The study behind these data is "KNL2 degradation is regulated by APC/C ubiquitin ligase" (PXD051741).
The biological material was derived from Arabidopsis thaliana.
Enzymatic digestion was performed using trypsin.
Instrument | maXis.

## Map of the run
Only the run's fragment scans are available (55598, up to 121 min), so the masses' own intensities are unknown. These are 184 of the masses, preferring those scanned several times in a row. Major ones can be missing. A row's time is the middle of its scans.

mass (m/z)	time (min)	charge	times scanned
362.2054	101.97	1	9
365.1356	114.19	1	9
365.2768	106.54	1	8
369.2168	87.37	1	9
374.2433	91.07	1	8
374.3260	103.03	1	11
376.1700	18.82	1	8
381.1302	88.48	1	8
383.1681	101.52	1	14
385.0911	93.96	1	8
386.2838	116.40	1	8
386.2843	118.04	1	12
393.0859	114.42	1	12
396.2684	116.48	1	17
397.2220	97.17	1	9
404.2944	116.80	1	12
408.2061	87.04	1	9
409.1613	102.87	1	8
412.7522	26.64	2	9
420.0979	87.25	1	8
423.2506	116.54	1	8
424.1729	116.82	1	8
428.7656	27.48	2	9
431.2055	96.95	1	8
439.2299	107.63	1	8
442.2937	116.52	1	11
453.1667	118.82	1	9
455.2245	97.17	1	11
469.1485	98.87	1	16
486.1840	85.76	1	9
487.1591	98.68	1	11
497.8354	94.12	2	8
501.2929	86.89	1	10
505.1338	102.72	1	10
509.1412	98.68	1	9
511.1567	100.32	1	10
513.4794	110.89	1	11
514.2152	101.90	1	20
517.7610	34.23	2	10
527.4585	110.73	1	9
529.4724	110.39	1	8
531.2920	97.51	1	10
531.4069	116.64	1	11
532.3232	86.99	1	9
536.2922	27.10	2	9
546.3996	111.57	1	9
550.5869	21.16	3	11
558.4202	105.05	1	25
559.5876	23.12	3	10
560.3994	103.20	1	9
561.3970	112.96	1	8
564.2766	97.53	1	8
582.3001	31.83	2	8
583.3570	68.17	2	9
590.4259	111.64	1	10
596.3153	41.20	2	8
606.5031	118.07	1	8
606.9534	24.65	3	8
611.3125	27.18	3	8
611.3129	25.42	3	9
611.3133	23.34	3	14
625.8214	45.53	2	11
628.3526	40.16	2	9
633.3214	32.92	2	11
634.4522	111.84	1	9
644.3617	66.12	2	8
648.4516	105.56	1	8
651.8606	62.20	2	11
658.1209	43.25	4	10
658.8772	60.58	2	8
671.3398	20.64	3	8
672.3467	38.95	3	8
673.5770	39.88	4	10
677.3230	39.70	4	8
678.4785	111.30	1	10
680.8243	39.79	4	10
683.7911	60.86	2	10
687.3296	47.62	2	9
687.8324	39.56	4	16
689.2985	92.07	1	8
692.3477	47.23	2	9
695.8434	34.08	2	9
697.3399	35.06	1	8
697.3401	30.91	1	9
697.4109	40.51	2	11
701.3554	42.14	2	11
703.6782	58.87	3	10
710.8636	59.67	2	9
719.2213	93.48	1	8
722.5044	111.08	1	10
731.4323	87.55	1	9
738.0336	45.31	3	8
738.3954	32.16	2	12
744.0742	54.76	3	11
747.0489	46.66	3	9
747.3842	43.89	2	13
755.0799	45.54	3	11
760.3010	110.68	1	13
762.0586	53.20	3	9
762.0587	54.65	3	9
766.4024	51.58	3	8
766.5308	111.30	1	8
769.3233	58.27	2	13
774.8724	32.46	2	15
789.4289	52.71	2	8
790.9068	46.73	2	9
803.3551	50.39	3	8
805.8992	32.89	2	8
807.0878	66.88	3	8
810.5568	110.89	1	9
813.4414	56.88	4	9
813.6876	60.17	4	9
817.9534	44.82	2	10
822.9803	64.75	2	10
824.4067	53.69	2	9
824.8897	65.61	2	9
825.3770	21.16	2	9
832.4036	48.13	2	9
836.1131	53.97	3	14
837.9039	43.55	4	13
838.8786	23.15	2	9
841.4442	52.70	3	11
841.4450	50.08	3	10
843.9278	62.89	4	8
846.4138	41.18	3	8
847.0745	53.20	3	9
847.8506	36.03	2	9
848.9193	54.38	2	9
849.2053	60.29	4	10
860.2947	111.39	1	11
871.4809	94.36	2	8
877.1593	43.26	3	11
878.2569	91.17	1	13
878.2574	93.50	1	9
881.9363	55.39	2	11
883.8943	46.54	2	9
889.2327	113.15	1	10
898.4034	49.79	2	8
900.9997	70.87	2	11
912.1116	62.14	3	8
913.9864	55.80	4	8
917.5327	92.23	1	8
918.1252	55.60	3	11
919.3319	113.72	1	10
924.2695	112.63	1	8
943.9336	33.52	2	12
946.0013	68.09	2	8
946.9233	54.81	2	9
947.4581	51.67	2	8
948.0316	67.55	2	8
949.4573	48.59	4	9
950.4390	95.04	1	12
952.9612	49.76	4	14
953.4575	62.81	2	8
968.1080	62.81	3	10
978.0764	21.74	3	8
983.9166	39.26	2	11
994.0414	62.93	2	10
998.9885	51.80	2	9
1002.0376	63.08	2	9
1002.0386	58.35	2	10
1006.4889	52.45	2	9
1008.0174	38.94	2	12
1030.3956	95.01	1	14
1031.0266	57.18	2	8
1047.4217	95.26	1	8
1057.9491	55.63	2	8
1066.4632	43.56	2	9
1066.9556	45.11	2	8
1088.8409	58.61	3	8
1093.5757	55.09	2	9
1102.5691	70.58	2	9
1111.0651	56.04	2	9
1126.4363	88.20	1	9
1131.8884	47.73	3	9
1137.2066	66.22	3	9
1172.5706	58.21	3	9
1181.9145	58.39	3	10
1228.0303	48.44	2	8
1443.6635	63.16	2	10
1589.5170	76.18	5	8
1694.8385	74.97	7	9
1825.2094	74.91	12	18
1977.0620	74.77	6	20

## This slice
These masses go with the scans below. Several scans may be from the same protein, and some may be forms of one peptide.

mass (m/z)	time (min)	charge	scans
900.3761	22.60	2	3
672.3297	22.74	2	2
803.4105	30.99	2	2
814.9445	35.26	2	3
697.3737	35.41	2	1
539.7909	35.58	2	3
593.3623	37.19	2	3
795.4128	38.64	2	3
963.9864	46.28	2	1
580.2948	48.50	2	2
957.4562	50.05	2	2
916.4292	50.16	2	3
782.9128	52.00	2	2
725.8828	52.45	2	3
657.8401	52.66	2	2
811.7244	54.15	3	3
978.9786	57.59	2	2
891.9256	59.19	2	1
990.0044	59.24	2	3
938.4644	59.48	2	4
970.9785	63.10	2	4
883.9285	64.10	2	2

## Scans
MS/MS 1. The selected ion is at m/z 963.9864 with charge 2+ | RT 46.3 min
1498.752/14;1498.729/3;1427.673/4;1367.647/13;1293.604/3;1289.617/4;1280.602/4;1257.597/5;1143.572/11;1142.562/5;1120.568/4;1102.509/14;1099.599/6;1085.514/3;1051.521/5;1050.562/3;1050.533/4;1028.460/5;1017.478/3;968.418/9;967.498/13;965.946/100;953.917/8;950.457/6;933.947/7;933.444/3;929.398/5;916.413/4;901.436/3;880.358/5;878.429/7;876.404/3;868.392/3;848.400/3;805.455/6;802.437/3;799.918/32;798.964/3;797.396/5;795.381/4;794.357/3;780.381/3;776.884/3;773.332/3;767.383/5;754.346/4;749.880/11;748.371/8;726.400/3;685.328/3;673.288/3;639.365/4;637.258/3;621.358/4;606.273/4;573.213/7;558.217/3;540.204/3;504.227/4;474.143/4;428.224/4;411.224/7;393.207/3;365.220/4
Peak identities:
* 1498.752 = y14
* 1102.509 = y10
* 749.880 = y14++
* 411.224 = b4-H2O
* 621.358 = b6-H2O
* 639.365 = b6
* 1050.562 = b10
* 726.400 = b7
Best hit: ELSVPISVPQGNVETDSR
Confidence: 90%
Close rivals: none in contention

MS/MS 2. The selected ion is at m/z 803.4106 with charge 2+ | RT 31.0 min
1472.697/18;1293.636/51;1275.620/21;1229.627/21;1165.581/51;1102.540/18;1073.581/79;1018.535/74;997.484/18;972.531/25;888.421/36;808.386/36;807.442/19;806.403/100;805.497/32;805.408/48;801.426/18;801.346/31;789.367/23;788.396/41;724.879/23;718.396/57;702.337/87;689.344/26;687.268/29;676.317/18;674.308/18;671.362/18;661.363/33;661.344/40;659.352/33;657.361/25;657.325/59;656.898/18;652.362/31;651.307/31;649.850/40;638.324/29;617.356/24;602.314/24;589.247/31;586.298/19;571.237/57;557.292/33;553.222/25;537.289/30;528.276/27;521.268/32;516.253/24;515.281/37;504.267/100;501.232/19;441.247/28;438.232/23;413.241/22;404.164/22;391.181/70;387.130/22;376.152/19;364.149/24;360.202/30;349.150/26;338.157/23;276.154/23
Peak identities:
* 504.267 = y4
* 702.337 = y12-H2O++
* 1018.535 = y9
* 391.181 = y3
* 718.396 = y6
* 1165.581 = y10
* 1293.636 = y11
* 888.421 = b8
* 638.324 = y11-H2O++
* 441.247 = b4
* 617.356 = y5
* 789.367 = b7
* 276.154 = y2
* 1275.620 = y11-H2O
* 1102.540 = b10
Best hit: AIQQM[Oxidation]SNVTIIDEK
Confidence: 99%
Close rivals: none in contention

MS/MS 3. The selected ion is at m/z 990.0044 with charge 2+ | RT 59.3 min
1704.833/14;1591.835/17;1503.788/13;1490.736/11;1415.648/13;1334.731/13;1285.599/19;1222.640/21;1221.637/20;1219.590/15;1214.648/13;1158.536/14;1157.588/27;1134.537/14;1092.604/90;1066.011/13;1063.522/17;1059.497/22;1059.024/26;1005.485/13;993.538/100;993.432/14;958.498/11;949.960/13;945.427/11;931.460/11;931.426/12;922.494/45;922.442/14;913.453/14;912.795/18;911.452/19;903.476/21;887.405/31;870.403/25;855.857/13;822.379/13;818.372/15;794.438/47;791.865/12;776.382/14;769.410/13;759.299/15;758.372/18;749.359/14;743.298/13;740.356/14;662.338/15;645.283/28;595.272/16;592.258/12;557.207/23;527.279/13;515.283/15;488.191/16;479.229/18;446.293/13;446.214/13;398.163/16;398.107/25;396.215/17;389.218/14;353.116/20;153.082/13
Peak identities:
* 1092.604 = y11
* 794.438 = y8
* 922.494 = y9
* 887.405 = b10
* 645.283 = b8
* 1222.640 = y12 isotope
* 1221.637 = y12
* 758.372 = b9
* 1591.835 = y16
* 740.356 = b9-H2O
* 1334.731 = y13
* 446.293 = y4
Best hit: SSAAADAALEGIQGGFSSLVK
Confidence: 90%
Close rivals: none in contention

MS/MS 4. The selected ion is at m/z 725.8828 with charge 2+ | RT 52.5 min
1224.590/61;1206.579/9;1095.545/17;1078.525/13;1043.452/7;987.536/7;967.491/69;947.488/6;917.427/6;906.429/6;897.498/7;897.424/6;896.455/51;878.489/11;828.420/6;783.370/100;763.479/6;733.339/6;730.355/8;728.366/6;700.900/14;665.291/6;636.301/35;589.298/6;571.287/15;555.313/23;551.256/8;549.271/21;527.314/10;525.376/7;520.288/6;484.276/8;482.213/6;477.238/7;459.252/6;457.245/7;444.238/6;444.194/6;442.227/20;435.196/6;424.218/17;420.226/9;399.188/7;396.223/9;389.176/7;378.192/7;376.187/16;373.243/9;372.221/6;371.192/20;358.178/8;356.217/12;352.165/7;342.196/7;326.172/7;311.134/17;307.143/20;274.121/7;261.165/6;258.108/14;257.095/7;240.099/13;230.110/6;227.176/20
Peak identities:
* 783.370 = y6
* 967.491 = y8
* 1224.590 = y10
* 896.455 = y7
* 636.301 = y5
* 555.313 = b5
* 549.271 = y4
* 371.192 = int(IEQ)
* 307.143 = y2
* 442.227 = int(IEQA)
* 227.176 = b2
* 1095.545 = y9
* 258.108 = int(EQ)
* 1078.525 = y9-NH3
* 240.099 = int(EQ-H2O)
* 356.217 = b3
* 1206.579 = y10-H2O
* 420.226 = y3
* 484.276 = b4
* 274.121 = int(LC[Carbamidomethyl])
* 477.238 = int(IFSE)
Best hit: IIEQAIFSELC[Carbamidomethyl]K
Confidence: 99%
Close rivals: none in contention

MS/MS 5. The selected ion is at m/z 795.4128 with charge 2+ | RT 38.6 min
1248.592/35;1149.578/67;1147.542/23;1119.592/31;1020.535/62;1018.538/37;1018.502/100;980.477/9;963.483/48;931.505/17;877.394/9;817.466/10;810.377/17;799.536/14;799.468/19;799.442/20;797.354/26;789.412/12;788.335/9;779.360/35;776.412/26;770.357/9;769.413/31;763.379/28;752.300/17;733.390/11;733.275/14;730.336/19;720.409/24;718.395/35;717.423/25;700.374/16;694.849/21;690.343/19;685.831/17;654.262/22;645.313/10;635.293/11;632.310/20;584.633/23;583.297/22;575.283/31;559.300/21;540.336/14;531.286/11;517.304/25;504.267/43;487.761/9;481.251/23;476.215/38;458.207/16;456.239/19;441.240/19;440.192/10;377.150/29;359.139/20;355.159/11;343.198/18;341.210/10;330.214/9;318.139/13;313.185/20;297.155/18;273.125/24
Against scan 2, this peptide measures about 16.00 Da lighter. Shared peaks include scan 2's b4, y4, y6 and y9. Moved by the same mass: scan 2's y10 to 1149.578.
Peak identities:
* 1149.578 = y10
* 504.267 = y4
* 1018.538 = y9
* 718.395 = y6
* 313.185 = b3
* 441.240 = b4
* 931.505 = y8
* 817.466 = y7
Best hit: AIQQMSNVTIIDEK
Confidence: 99%
Close rivals: none in contention

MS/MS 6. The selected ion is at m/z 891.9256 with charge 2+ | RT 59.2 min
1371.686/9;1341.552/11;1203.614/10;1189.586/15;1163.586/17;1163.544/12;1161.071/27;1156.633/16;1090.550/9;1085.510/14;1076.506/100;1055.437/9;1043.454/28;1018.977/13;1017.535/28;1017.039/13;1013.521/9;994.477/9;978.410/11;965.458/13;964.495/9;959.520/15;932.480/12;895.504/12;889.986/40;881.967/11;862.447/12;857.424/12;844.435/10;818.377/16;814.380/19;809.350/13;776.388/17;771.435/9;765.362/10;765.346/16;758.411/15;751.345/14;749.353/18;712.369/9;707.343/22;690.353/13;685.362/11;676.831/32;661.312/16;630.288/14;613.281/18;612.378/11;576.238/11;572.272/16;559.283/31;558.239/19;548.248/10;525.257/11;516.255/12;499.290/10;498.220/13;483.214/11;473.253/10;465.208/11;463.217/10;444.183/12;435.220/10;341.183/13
Peak identities:
* 1076.506 = y10
* 707.343 = b6
* 1189.586 = y11
* 809.350 = y7
* 463.217 = b4
* 435.220 = a4
Best hit: EVFSMLPGISAEM[Oxidation]MPK
Confidence: 50%
Close rivals: EVFSMLPGISAEMM[Oxidation]PK, 40%
Too few site-determining ions to place the modification firmly.

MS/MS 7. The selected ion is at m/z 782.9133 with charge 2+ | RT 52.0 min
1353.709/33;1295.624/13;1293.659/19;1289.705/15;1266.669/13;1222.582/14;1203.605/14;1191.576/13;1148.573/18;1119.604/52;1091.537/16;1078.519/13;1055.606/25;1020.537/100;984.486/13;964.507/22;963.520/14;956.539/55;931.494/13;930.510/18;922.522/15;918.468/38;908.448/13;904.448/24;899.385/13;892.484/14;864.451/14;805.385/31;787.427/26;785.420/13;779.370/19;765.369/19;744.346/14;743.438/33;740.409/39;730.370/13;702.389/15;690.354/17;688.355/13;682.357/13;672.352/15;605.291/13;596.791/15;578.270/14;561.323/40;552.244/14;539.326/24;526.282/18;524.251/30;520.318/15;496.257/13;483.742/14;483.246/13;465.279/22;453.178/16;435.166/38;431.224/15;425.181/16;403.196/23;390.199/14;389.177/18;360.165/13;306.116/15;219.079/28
Peak identities:
* 561.323 = y10++
* 1293.659 = y12
* 922.522 = y8
* 744.346 = b8
* 688.355 = y13-NH3++
Best hit: ATVDGAQTLYDIVAK
Confidence: 90%
Close rivals: none in contention

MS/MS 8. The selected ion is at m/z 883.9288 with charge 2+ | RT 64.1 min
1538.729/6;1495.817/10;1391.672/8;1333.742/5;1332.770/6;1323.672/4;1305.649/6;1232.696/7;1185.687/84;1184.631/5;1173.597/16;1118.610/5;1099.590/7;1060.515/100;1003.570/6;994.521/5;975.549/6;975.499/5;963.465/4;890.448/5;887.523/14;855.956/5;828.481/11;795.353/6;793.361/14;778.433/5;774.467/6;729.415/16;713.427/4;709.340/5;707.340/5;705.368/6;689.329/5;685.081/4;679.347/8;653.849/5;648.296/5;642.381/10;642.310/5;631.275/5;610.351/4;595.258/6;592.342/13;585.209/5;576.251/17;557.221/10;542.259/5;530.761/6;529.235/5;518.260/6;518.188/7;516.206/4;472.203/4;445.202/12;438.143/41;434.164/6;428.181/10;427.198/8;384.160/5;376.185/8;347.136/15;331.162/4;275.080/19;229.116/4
Peak identities:
* 1060.515 = y10
* 576.251 = b5-H2O
* 1173.597 = y11
* 793.361 = y7
* 445.202 = b4-H2O
* 376.185 = b3
* 679.347 = a6
* 1391.672 = y13
* 530.761 = y10++
* 1538.729 = y14
* 689.329 = b6-H2O
* 707.340 = b6
* 229.116 = b2
* 963.465 = y9
Best hit: EVFSMLPGISAEMMPK
Confidence: 90%
Close rivals: none in contention

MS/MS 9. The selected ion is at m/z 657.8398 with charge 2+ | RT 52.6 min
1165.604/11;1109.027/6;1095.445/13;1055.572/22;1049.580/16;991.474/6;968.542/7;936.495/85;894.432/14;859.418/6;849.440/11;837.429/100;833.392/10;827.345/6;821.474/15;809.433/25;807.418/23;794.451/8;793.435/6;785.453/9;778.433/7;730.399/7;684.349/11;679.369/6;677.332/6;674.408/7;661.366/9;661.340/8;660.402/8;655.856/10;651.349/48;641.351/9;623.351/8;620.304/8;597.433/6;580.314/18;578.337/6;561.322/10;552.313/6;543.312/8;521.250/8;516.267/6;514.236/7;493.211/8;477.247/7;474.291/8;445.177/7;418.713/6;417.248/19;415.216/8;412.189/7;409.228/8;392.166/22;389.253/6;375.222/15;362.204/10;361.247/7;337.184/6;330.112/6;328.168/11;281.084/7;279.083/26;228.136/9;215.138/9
Peak identities:
* 1055.572 = y9
* 821.474 = y7
* 561.322 = y5
* 543.312 = y5-H2O
* 674.408 = y6
* 968.542 = y8
* 361.247 = y3
* 330.112 = b3-NH3
Best hit: MQSFFLAETLK
Confidence: 90%
Close rivals: none in contention

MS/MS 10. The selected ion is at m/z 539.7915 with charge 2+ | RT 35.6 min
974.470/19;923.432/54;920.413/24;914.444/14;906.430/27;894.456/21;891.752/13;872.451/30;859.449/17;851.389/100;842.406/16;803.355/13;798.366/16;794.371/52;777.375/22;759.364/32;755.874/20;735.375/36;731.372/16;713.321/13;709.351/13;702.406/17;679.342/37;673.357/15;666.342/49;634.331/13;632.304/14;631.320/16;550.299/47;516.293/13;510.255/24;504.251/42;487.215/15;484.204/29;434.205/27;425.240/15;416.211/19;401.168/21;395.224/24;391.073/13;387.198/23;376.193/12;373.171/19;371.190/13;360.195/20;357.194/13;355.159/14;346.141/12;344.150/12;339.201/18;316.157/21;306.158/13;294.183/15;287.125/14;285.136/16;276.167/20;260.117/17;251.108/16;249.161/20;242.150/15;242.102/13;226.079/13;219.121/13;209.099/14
Peak identities:
* 666.342 = y6
* 510.255 = y4
* 395.224 = y3
* 777.375 = y7-H2O
* 894.456 = y8
* 294.183 = y2
* 914.444 = b9-H2O
Best hit: IAVEGVDTFK
Confidence: 90%
Close rivals: none in contention

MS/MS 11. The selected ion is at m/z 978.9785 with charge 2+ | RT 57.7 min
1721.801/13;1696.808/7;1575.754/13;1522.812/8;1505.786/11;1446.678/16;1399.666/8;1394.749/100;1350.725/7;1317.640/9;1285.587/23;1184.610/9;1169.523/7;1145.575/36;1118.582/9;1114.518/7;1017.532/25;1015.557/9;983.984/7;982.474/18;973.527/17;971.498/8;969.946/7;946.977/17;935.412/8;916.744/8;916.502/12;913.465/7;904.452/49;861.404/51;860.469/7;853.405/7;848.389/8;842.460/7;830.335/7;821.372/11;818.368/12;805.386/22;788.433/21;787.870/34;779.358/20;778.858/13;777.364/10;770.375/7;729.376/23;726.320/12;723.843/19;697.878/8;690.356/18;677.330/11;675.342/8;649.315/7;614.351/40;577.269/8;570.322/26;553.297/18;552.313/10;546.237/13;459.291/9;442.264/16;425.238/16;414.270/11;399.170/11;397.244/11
Peak identities:
* 788.433 = y7
* 946.977 = parent-CH4SO++
* 397.244 = y4-NH3
* 414.270 = y4
* 1015.557 = y9
* 675.342 = y6
* 1169.523 = b9
* 1696.808 = y14
Best hit: IM[Oxidation]YDQFQNILNM[Oxidation]GPLK
Confidence: 90%
Close rivals: none in contention

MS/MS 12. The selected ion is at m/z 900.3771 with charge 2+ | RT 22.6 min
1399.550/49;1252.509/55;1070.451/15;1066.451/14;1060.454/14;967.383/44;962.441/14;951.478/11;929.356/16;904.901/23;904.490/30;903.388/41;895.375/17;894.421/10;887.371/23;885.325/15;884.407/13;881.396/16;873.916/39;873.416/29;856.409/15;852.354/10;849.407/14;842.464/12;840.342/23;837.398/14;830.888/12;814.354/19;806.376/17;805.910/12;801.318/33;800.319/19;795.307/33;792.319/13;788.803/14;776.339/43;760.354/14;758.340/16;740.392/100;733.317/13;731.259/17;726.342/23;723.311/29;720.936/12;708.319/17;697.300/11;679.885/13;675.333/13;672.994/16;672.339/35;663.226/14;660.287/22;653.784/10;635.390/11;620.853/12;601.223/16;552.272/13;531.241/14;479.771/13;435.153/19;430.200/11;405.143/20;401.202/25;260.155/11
Peak identities:
* 1252.509 = y12
* 1399.550 = y13
* 967.383 = y9
* 723.311 = y7
* 401.202 = b4
* 800.319 = y15++
* 1066.451 = y10
* 852.354 = y8
Best hit: SIAEM[Oxidation]GEVDEDSESSAK
Confidence: 90%
Close rivals: none in contention

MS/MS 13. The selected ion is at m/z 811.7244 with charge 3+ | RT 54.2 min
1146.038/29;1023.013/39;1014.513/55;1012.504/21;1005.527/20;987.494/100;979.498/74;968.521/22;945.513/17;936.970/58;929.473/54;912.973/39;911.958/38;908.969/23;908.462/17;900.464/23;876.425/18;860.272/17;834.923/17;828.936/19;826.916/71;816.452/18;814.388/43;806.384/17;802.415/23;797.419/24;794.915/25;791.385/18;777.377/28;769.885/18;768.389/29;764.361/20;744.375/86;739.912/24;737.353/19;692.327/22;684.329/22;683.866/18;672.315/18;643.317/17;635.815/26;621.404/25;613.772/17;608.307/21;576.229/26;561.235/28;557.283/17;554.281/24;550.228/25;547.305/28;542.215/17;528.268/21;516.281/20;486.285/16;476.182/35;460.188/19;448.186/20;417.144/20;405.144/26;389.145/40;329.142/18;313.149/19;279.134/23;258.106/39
Peak identities:
* 987.494 = y18++
* 936.970 = y17++
* 1014.513 = y19-NH3++
* 389.145 = b4
* 258.106 = b3
* 1023.013 = y19++
* 476.182 = int(VNDM[Oxidation])
* 1146.038 = y21++
* 561.235 = b6
* 908.969 = y16++ isotope
* 460.188 = b5
* 834.923 = y15++
* 908.462 = y16++
Best hit: AADMATGFTNALAGLHVNDM[Oxidation]IQR
Confidence: 85%
Close rivals: none in contention

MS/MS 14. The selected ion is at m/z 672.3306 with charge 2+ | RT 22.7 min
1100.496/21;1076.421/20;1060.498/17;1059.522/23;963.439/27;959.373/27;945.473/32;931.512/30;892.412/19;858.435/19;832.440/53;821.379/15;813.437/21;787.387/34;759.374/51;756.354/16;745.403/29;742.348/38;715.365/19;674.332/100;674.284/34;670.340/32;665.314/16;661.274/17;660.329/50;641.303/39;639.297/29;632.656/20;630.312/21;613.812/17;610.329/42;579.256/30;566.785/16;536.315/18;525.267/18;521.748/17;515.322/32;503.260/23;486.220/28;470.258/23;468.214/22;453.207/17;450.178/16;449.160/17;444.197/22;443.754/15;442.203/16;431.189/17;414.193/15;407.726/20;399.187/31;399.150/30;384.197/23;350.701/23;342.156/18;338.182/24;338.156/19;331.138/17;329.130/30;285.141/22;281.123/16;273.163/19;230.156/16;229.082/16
Peak identities:
* 759.374 = y7
* 742.348 = y7-NH3
* 945.473 = y9
* 399.187 = b3
* 486.220 = b4
* 1059.522 = y10
* 503.260 = y5
* 285.141 = b2
* 468.214 = b4-H2O
* 858.435 = y8
* 521.748 = y10-NH3++
Best hit: [Acetyl]-LENSVQQGSSPR
Confidence: 40%
Close rivals: none in contention

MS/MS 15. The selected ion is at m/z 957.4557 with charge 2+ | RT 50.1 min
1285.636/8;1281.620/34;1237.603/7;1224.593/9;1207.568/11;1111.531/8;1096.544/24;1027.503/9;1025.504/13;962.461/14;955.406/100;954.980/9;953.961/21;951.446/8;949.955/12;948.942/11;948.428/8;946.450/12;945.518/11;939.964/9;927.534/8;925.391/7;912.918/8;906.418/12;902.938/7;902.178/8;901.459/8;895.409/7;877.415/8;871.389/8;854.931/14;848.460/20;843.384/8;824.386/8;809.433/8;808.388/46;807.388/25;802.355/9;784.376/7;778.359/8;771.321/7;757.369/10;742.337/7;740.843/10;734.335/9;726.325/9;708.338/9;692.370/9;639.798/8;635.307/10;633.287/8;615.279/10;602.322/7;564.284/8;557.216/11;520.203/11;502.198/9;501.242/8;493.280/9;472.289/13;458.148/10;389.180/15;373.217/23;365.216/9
Peak identities:
* 1281.620 = y12
* 807.388 = y7
* 1096.544 = y10
* 1025.504 = y9
* 1207.568 = y11-NH3
* 948.942 = parent-NH3++
* 520.203 = b5
* 615.279 = b6-H2O
* 365.216 = y3
* 502.198 = b5-H2O
* 1224.593 = y11
* 493.280 = y4
* 692.370 = y6
* 871.389 = b9-H2O
* 633.287 = b6
Best hit: VMDSSIGQAAFDQAQAFK
Confidence: 99%
Close rivals: none in contention

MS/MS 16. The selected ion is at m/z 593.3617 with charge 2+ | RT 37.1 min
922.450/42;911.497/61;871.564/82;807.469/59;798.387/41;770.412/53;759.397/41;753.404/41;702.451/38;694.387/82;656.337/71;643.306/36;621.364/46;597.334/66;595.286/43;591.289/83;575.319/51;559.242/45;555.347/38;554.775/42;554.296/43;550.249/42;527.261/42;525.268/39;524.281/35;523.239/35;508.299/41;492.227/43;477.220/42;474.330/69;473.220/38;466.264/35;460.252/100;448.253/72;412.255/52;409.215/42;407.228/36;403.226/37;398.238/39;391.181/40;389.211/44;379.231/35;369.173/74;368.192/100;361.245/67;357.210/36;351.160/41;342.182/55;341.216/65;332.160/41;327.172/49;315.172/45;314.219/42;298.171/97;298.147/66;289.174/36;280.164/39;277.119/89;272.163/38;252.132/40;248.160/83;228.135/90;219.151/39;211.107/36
Peak identities:
* 368.192 = b4-H2O
* 228.135 = int(AVG)
* 248.160 = y2
* 694.387 = b8-H2O
* 871.564 = y9
* 369.173 = b4-NH3
* 474.330 = y4
* 361.245 = y3
* 807.469 = b9-H2O
* 525.268 = b6-NH3
* 524.281 = b6-H2O
Best hit: QSVAVGAVIITK
Confidence: 90%
Close rivals: none in contention

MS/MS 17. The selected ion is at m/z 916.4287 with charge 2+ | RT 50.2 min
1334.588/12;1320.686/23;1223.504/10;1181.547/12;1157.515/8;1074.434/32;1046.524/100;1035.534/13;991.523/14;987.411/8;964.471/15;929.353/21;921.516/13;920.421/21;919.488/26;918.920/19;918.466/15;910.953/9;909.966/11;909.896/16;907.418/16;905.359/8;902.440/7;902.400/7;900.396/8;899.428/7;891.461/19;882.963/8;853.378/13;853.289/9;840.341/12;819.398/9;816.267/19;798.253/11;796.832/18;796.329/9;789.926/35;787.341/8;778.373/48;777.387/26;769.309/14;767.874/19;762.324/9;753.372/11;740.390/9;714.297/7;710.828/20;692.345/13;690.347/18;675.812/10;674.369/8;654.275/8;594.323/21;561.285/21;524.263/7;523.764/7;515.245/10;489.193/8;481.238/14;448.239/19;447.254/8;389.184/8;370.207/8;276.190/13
Peak identities:
* 1046.524 = b9-NH3
* 1074.434 = y10
* 594.323 = b5-NH3
* 907.418 = parent-H2O++
* 481.238 = b4-NH3
* 769.309 = y7
* 840.341 = y8
* 1334.588 = y12
* 1157.515 = y11-CH4SO
* 654.275 = y6
* 370.207 = b3
* 787.341 = y14-NH3++
* 987.411 = y9
Best hit: QIQQLFSFADEM[Oxidation]SGSK
Confidence: 90%
Close rivals: none in contention

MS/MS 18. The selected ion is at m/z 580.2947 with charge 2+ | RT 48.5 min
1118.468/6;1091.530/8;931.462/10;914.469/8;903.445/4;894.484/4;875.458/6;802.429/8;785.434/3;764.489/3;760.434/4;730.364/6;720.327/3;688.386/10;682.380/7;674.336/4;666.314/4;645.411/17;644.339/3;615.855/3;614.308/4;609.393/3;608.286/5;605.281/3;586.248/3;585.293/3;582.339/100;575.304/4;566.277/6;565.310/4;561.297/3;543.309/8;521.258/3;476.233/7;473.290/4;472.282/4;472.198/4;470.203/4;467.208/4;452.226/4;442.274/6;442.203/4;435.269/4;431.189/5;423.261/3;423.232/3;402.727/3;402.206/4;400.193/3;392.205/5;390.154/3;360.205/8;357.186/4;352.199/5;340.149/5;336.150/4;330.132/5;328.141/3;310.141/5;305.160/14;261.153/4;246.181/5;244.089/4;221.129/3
Peak identities:
* 931.462 = y8
* 688.386 = y6
* 802.429 = y7
* 476.233 = y4
* 340.149 = b3-H2O
* 246.181 = y2
* 575.304 = y5
* 472.198 = b4
* 585.293 = b5
Best hit: DLENLVDDVK
Confidence: 90%
Close rivals: none in contention

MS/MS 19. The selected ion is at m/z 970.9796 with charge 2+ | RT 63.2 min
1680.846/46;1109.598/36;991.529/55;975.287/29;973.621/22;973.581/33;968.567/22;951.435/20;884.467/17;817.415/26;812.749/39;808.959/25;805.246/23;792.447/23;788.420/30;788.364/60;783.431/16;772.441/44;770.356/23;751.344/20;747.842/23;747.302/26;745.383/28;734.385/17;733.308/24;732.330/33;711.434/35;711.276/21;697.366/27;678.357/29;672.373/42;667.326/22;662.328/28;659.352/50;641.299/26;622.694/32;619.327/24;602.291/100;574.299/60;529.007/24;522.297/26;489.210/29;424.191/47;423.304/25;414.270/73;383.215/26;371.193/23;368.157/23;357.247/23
Relative to scan 11, the neutral mass is about 16.00 Da lighter. The peaks in common include that scan's y4. Moved by the same mass: that scan's y6 to 659.352, y7 to 772.441, y14 to 1680.846.
Peak identities:
* 414.270 = y4
* 659.352 = y6
* 424.191 = b3
* 1680.846 = y14
* 772.441 = y7
* 357.247 = y3
Best hit: IM[Oxidation]YDQFQNILNMGPLK
Confidence: 90%
Close rivals: none in contention

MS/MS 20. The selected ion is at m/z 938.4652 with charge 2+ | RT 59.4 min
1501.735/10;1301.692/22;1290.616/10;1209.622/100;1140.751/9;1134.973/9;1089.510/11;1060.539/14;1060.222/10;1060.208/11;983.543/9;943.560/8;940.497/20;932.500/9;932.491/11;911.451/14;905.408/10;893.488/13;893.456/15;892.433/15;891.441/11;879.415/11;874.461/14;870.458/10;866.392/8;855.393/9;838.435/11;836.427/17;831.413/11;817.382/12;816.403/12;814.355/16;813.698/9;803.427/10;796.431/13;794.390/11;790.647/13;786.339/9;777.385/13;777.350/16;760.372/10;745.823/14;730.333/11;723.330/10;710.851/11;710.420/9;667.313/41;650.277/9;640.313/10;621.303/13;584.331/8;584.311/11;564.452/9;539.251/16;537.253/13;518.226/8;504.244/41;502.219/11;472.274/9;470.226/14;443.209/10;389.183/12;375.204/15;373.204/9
Peak identities:
* 1209.622 = y11
* 667.313 = b5
* 504.244 = b4
* 836.427 = y8
* 375.204 = b3
* 932.491 = y9-NH3
* 1501.735 = y13
* 650.277 = b5-NH3
* 518.226 = int(QEYP)
Best hit: VFQEYPYIFASAGDLR
Confidence: 90%
Close rivals: none in contention

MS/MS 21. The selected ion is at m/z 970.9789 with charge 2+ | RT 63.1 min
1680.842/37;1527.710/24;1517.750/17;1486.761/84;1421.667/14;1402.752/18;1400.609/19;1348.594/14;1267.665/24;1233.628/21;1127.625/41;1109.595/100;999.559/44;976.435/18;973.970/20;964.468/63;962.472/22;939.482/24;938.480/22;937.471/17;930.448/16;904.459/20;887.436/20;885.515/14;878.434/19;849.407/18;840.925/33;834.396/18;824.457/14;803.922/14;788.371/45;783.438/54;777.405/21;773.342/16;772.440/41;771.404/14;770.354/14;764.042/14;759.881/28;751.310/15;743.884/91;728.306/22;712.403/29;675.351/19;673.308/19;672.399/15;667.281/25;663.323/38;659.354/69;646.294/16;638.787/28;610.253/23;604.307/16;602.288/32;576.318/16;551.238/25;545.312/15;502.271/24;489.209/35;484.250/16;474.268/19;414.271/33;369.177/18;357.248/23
The same precursor as scan 19 and at about the same time. Recurring here: scan 19's y3, y4, y6, y7 and y14.
Peak identities:
* 659.354 = y6
* 999.559 = y9
* 1127.625 = y10
* 772.440 = y7
* 1680.842 = y14
* 840.925 = y14++
* 414.271 = y4
* 667.281 = b5
* 1527.710 = b12
* 357.248 = y3
* 962.472 = parent-NH3++
* 1402.752 = y12
* 545.312 = y5
* 885.515 = y8
Best hit: IM[Oxidation]YDQFQNILNMGPLK
Confidence: 99%
Close rivals: none in contention

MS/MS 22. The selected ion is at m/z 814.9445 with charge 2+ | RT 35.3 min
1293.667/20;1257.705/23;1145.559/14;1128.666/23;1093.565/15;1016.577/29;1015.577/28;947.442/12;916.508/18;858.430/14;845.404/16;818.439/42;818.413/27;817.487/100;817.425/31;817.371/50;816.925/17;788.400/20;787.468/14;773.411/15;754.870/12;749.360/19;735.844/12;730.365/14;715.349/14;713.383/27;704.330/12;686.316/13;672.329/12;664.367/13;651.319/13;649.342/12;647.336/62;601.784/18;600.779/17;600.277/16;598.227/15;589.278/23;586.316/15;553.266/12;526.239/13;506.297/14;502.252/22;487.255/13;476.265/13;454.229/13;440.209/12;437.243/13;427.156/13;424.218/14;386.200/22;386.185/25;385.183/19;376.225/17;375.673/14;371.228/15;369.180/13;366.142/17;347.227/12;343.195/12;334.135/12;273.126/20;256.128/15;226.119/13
Peak identities:
* 1016.577 = y9 isotope
* 1015.577 = y9
* 713.383 = b6
* 1257.705 = y11
* 1128.666 = y10
* 916.508 = y8
* 787.468 = y7
* 226.119 = b2-H2O
* 347.227 = y3
Best hit: DKQEIVEAQLQLSK
Confidence: 90%
Close rivals: none in contention

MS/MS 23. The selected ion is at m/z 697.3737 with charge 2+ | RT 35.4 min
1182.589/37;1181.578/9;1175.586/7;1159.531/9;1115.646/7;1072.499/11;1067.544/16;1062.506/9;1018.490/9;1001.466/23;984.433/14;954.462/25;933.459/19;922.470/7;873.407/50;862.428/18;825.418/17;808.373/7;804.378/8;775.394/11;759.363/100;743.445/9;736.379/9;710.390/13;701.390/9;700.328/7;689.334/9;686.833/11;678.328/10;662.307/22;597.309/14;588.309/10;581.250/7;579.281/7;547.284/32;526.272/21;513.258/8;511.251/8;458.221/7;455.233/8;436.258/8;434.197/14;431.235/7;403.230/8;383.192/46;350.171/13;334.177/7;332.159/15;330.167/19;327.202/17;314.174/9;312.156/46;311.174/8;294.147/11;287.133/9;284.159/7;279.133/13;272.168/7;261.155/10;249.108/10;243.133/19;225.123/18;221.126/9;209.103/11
Peak identities:
* 954.462 = y9
* 526.272 = y5
* 327.202 = b3
* 825.418 = y8
* 1067.544 = y10
* 597.309 = y6
* 710.390 = y7
* 261.155 = y2
* 1181.578 = y11
* 455.233 = y4
Best hit: IVNLEDLAAGHNK
Confidence: 99%
Close rivals: none in contention

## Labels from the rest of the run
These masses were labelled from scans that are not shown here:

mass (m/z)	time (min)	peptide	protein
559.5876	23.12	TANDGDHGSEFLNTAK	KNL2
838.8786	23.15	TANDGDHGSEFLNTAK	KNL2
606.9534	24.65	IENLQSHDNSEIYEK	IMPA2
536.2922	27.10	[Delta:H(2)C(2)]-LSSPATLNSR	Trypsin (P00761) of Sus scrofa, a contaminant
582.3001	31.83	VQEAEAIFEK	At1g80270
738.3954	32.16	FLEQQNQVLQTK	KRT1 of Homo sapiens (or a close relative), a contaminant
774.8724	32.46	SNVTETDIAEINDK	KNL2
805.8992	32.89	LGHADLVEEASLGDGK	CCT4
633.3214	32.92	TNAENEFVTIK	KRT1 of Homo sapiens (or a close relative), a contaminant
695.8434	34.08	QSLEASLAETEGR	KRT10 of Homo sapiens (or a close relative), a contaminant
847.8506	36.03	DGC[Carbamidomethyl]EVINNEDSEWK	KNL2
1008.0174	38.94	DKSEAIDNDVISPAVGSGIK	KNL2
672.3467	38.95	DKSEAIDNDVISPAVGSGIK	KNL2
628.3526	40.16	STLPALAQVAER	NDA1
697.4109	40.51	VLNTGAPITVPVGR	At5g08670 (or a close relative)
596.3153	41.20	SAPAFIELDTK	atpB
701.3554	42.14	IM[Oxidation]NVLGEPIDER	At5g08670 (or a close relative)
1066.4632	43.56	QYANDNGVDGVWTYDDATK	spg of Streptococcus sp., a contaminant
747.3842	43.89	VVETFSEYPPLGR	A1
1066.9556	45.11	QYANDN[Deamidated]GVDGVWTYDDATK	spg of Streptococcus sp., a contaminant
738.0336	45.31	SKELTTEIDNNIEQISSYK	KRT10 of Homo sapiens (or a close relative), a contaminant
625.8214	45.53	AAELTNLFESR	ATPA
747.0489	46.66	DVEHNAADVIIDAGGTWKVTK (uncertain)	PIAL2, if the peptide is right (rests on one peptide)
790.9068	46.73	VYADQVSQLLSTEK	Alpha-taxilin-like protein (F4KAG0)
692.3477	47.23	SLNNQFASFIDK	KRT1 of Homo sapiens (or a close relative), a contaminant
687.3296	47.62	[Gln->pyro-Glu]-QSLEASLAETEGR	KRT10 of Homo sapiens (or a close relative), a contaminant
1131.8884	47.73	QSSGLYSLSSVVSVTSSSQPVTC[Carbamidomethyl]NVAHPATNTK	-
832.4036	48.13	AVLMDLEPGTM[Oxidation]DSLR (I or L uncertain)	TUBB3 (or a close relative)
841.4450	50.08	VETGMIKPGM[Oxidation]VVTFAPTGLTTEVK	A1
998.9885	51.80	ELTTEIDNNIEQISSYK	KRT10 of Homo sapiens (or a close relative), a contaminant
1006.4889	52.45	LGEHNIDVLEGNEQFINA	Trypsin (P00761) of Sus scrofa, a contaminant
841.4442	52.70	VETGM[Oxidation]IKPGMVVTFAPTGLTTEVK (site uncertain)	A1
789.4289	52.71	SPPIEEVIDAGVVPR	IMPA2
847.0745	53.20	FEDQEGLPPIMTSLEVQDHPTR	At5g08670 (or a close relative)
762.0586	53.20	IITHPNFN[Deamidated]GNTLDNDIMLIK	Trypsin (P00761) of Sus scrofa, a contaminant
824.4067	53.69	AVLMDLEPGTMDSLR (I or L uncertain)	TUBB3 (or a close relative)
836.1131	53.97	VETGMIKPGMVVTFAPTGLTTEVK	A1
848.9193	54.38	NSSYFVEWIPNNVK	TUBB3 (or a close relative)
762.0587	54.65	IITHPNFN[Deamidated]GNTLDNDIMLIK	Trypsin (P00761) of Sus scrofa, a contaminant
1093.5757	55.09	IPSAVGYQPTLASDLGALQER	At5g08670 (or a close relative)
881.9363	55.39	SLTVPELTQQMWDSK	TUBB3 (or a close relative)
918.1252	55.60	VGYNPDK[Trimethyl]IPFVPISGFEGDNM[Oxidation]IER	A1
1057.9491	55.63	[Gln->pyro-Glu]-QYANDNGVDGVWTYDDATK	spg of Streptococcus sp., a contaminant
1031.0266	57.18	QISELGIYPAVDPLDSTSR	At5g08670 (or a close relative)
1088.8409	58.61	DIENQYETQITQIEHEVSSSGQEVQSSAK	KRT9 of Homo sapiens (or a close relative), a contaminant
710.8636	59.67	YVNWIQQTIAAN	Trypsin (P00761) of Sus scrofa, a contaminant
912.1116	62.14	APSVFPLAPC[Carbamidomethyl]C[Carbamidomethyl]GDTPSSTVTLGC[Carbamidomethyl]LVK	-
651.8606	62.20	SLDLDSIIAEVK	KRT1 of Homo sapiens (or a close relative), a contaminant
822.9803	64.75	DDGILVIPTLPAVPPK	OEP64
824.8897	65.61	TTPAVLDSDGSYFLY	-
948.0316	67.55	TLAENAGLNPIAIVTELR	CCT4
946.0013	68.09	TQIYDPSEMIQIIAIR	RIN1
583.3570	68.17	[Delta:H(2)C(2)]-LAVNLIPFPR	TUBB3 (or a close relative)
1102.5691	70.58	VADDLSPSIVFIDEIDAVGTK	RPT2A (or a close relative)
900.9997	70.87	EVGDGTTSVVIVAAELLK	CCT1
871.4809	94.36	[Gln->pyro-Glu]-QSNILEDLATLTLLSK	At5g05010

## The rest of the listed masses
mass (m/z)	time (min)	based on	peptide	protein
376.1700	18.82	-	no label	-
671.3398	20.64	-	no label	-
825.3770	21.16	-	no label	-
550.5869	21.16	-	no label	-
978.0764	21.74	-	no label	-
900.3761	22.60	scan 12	SIAEM[Oxidation]GEVDEDSESSAK	DUF7798 domain-containing protein (A0A178VMJ6)
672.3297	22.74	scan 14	[Acetyl]-LENSVQQGSSPR (only a guess)	DUF7798 domain-containing protein (A0A178VMJ6), if the peptide is right
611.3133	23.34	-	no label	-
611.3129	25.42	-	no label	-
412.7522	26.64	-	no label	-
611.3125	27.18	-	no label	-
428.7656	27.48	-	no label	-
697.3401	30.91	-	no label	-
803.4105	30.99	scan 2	AIQQM[Oxidation]SNVTIIDEK	SRP-54C
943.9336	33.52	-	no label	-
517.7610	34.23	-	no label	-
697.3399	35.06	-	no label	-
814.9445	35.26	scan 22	DKQEIVEAQLQLSK	AT5G14540 protein (B9DHK3)
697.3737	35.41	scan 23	IVNLEDLAAGHNK	SRP-54C (or a close relative)
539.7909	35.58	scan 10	IAVEGVDTFK	SRP-54C
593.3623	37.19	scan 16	QSVAVGAVIITK	SRP-54C
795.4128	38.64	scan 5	AIQQMSNVTIIDEK	SRP-54C
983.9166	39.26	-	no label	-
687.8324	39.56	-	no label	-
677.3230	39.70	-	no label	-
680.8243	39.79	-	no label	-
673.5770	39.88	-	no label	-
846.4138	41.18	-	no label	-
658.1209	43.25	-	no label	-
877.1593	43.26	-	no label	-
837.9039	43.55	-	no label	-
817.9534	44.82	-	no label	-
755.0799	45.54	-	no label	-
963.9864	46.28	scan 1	ELSVPISVPQGNVETDSR	At5g63260
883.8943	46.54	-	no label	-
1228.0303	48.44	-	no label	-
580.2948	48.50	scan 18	DLENLVDDVK	AT5G14540 protein (B9DHK3)
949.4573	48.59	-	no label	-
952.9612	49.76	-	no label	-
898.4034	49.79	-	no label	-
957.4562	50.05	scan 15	VMDSSIGQAAFDQAQAFK	SRP-54C
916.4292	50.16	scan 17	QIQQLFSFADEM[Oxidation]SGSK	DUF7798 domain-containing protein (A0A178VMJ6)
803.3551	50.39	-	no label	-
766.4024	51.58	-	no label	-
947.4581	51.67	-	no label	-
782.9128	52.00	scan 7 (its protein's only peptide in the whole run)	ATVDGAQTLYDIVAK	F4F7.24 (rests on one peptide)
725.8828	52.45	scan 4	IIEQAIFSELC[Carbamidomethyl]K	SRP-54C (or a close relative)
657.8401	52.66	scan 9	MQSFFLAETLK	MNS1 (or a close relative)
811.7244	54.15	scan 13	AADMATGFTNALAGLHVNDM[Oxidation]IQR	DUF7798 domain-containing protein (A0A178VMJ6)
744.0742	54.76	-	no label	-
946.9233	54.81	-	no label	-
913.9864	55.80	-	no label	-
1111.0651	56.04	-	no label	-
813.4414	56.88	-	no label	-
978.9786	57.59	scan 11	IM[Oxidation]YDQFQNILNM[Oxidation]GPLK	SRP-54C
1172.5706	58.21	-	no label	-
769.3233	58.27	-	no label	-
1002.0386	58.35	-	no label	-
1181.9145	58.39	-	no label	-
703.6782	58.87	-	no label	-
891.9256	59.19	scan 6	EVFSMLPGISAEM[Oxidation]MPK (site uncertain)	SRP-54C
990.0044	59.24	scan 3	SSAAADAALEGIQGGFSSLVK	hypothetical protein (A0A7G2E5H3)
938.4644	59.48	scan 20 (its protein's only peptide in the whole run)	VFQEYPYIFASAGDLR	VPS9A (rests on one peptide)
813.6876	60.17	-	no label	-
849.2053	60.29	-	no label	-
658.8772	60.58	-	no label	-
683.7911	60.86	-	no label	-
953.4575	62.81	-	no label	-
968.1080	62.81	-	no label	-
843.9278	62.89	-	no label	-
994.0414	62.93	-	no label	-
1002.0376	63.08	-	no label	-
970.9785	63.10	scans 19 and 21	IM[Oxidation]YDQFQNILNMGPLK	SRP-54C
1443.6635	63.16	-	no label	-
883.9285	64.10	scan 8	EVFSMLPGISAEMMPK	SRP-54C
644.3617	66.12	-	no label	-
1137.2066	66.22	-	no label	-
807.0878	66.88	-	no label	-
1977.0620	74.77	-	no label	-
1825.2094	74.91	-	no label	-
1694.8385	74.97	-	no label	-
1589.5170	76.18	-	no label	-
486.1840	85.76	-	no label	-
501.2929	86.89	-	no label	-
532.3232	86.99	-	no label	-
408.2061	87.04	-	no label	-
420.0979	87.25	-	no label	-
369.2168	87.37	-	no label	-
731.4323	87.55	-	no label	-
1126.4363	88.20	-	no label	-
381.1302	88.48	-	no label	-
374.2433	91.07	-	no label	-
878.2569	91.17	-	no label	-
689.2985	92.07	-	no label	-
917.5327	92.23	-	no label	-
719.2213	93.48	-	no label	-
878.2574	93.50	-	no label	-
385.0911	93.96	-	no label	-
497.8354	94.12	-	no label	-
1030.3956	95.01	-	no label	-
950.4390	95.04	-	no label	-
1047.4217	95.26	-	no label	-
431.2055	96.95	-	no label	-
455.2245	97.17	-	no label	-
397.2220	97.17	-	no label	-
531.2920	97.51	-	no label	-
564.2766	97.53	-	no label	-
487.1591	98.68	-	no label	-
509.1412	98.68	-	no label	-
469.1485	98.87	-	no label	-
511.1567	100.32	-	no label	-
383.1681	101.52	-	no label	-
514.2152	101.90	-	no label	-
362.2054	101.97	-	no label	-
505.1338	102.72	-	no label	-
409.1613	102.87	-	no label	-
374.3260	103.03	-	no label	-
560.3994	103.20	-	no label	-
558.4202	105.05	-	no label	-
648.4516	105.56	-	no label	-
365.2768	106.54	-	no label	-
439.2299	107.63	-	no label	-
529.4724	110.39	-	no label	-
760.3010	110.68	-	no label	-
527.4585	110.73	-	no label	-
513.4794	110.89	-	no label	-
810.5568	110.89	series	likely a PEG-type polymer or detergent, in a series with steps of C2H4O	-
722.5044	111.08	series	likely a PEG-type polymer or detergent, in a series with steps of C2H4O	-
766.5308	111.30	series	likely a PEG-type polymer or detergent, in a series with steps of C2H4O	-
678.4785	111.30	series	likely a PEG-type polymer or detergent, in a series with steps of C2H4O	-
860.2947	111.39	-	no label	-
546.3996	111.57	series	likely a PEG-type polymer or detergent, in a series with steps of C2H4O	-
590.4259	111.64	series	likely a PEG-type polymer or detergent, in a series with steps of C2H4O	-
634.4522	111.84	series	likely a PEG-type polymer or detergent, in a series with steps of C2H4O	-
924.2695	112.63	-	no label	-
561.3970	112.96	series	likely a PEG-type polymer or detergent, in a series with steps of C2H4O	-
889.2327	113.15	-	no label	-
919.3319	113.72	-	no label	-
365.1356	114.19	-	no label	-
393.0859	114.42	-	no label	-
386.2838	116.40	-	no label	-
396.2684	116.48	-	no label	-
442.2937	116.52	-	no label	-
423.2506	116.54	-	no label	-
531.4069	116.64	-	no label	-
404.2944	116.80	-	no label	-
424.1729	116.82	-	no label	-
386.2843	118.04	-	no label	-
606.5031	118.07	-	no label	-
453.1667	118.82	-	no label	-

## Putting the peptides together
- Scans 2, 4, 5, 6, 8, 10, 11, 15, 16, 19, 21 and 23: 8 peptides of Signal recognition particle subunit SRP54 3 (SRP-54C, P49967). These scans cover residues 13-26, 59-71, 74-85, 171-180, 220-249 and 332-363 of its 495 residues. 2 of the peptides could also come from a close relative.
- Scans 12, 13 and 17: 3 peptides of DUF7798 domain-containing protein (At2g15860, A0A178VMJ6). These scans cover residues 79-95, 288-303 and 334-356 of its 512 residues. Scan 14 may belong here too.
- Scans 18 and 22: 2 peptides of AT5G14540 protein (At5g14540, B9DHK3). These scans cover residues 161-170 and 203-216 of its 547 residues.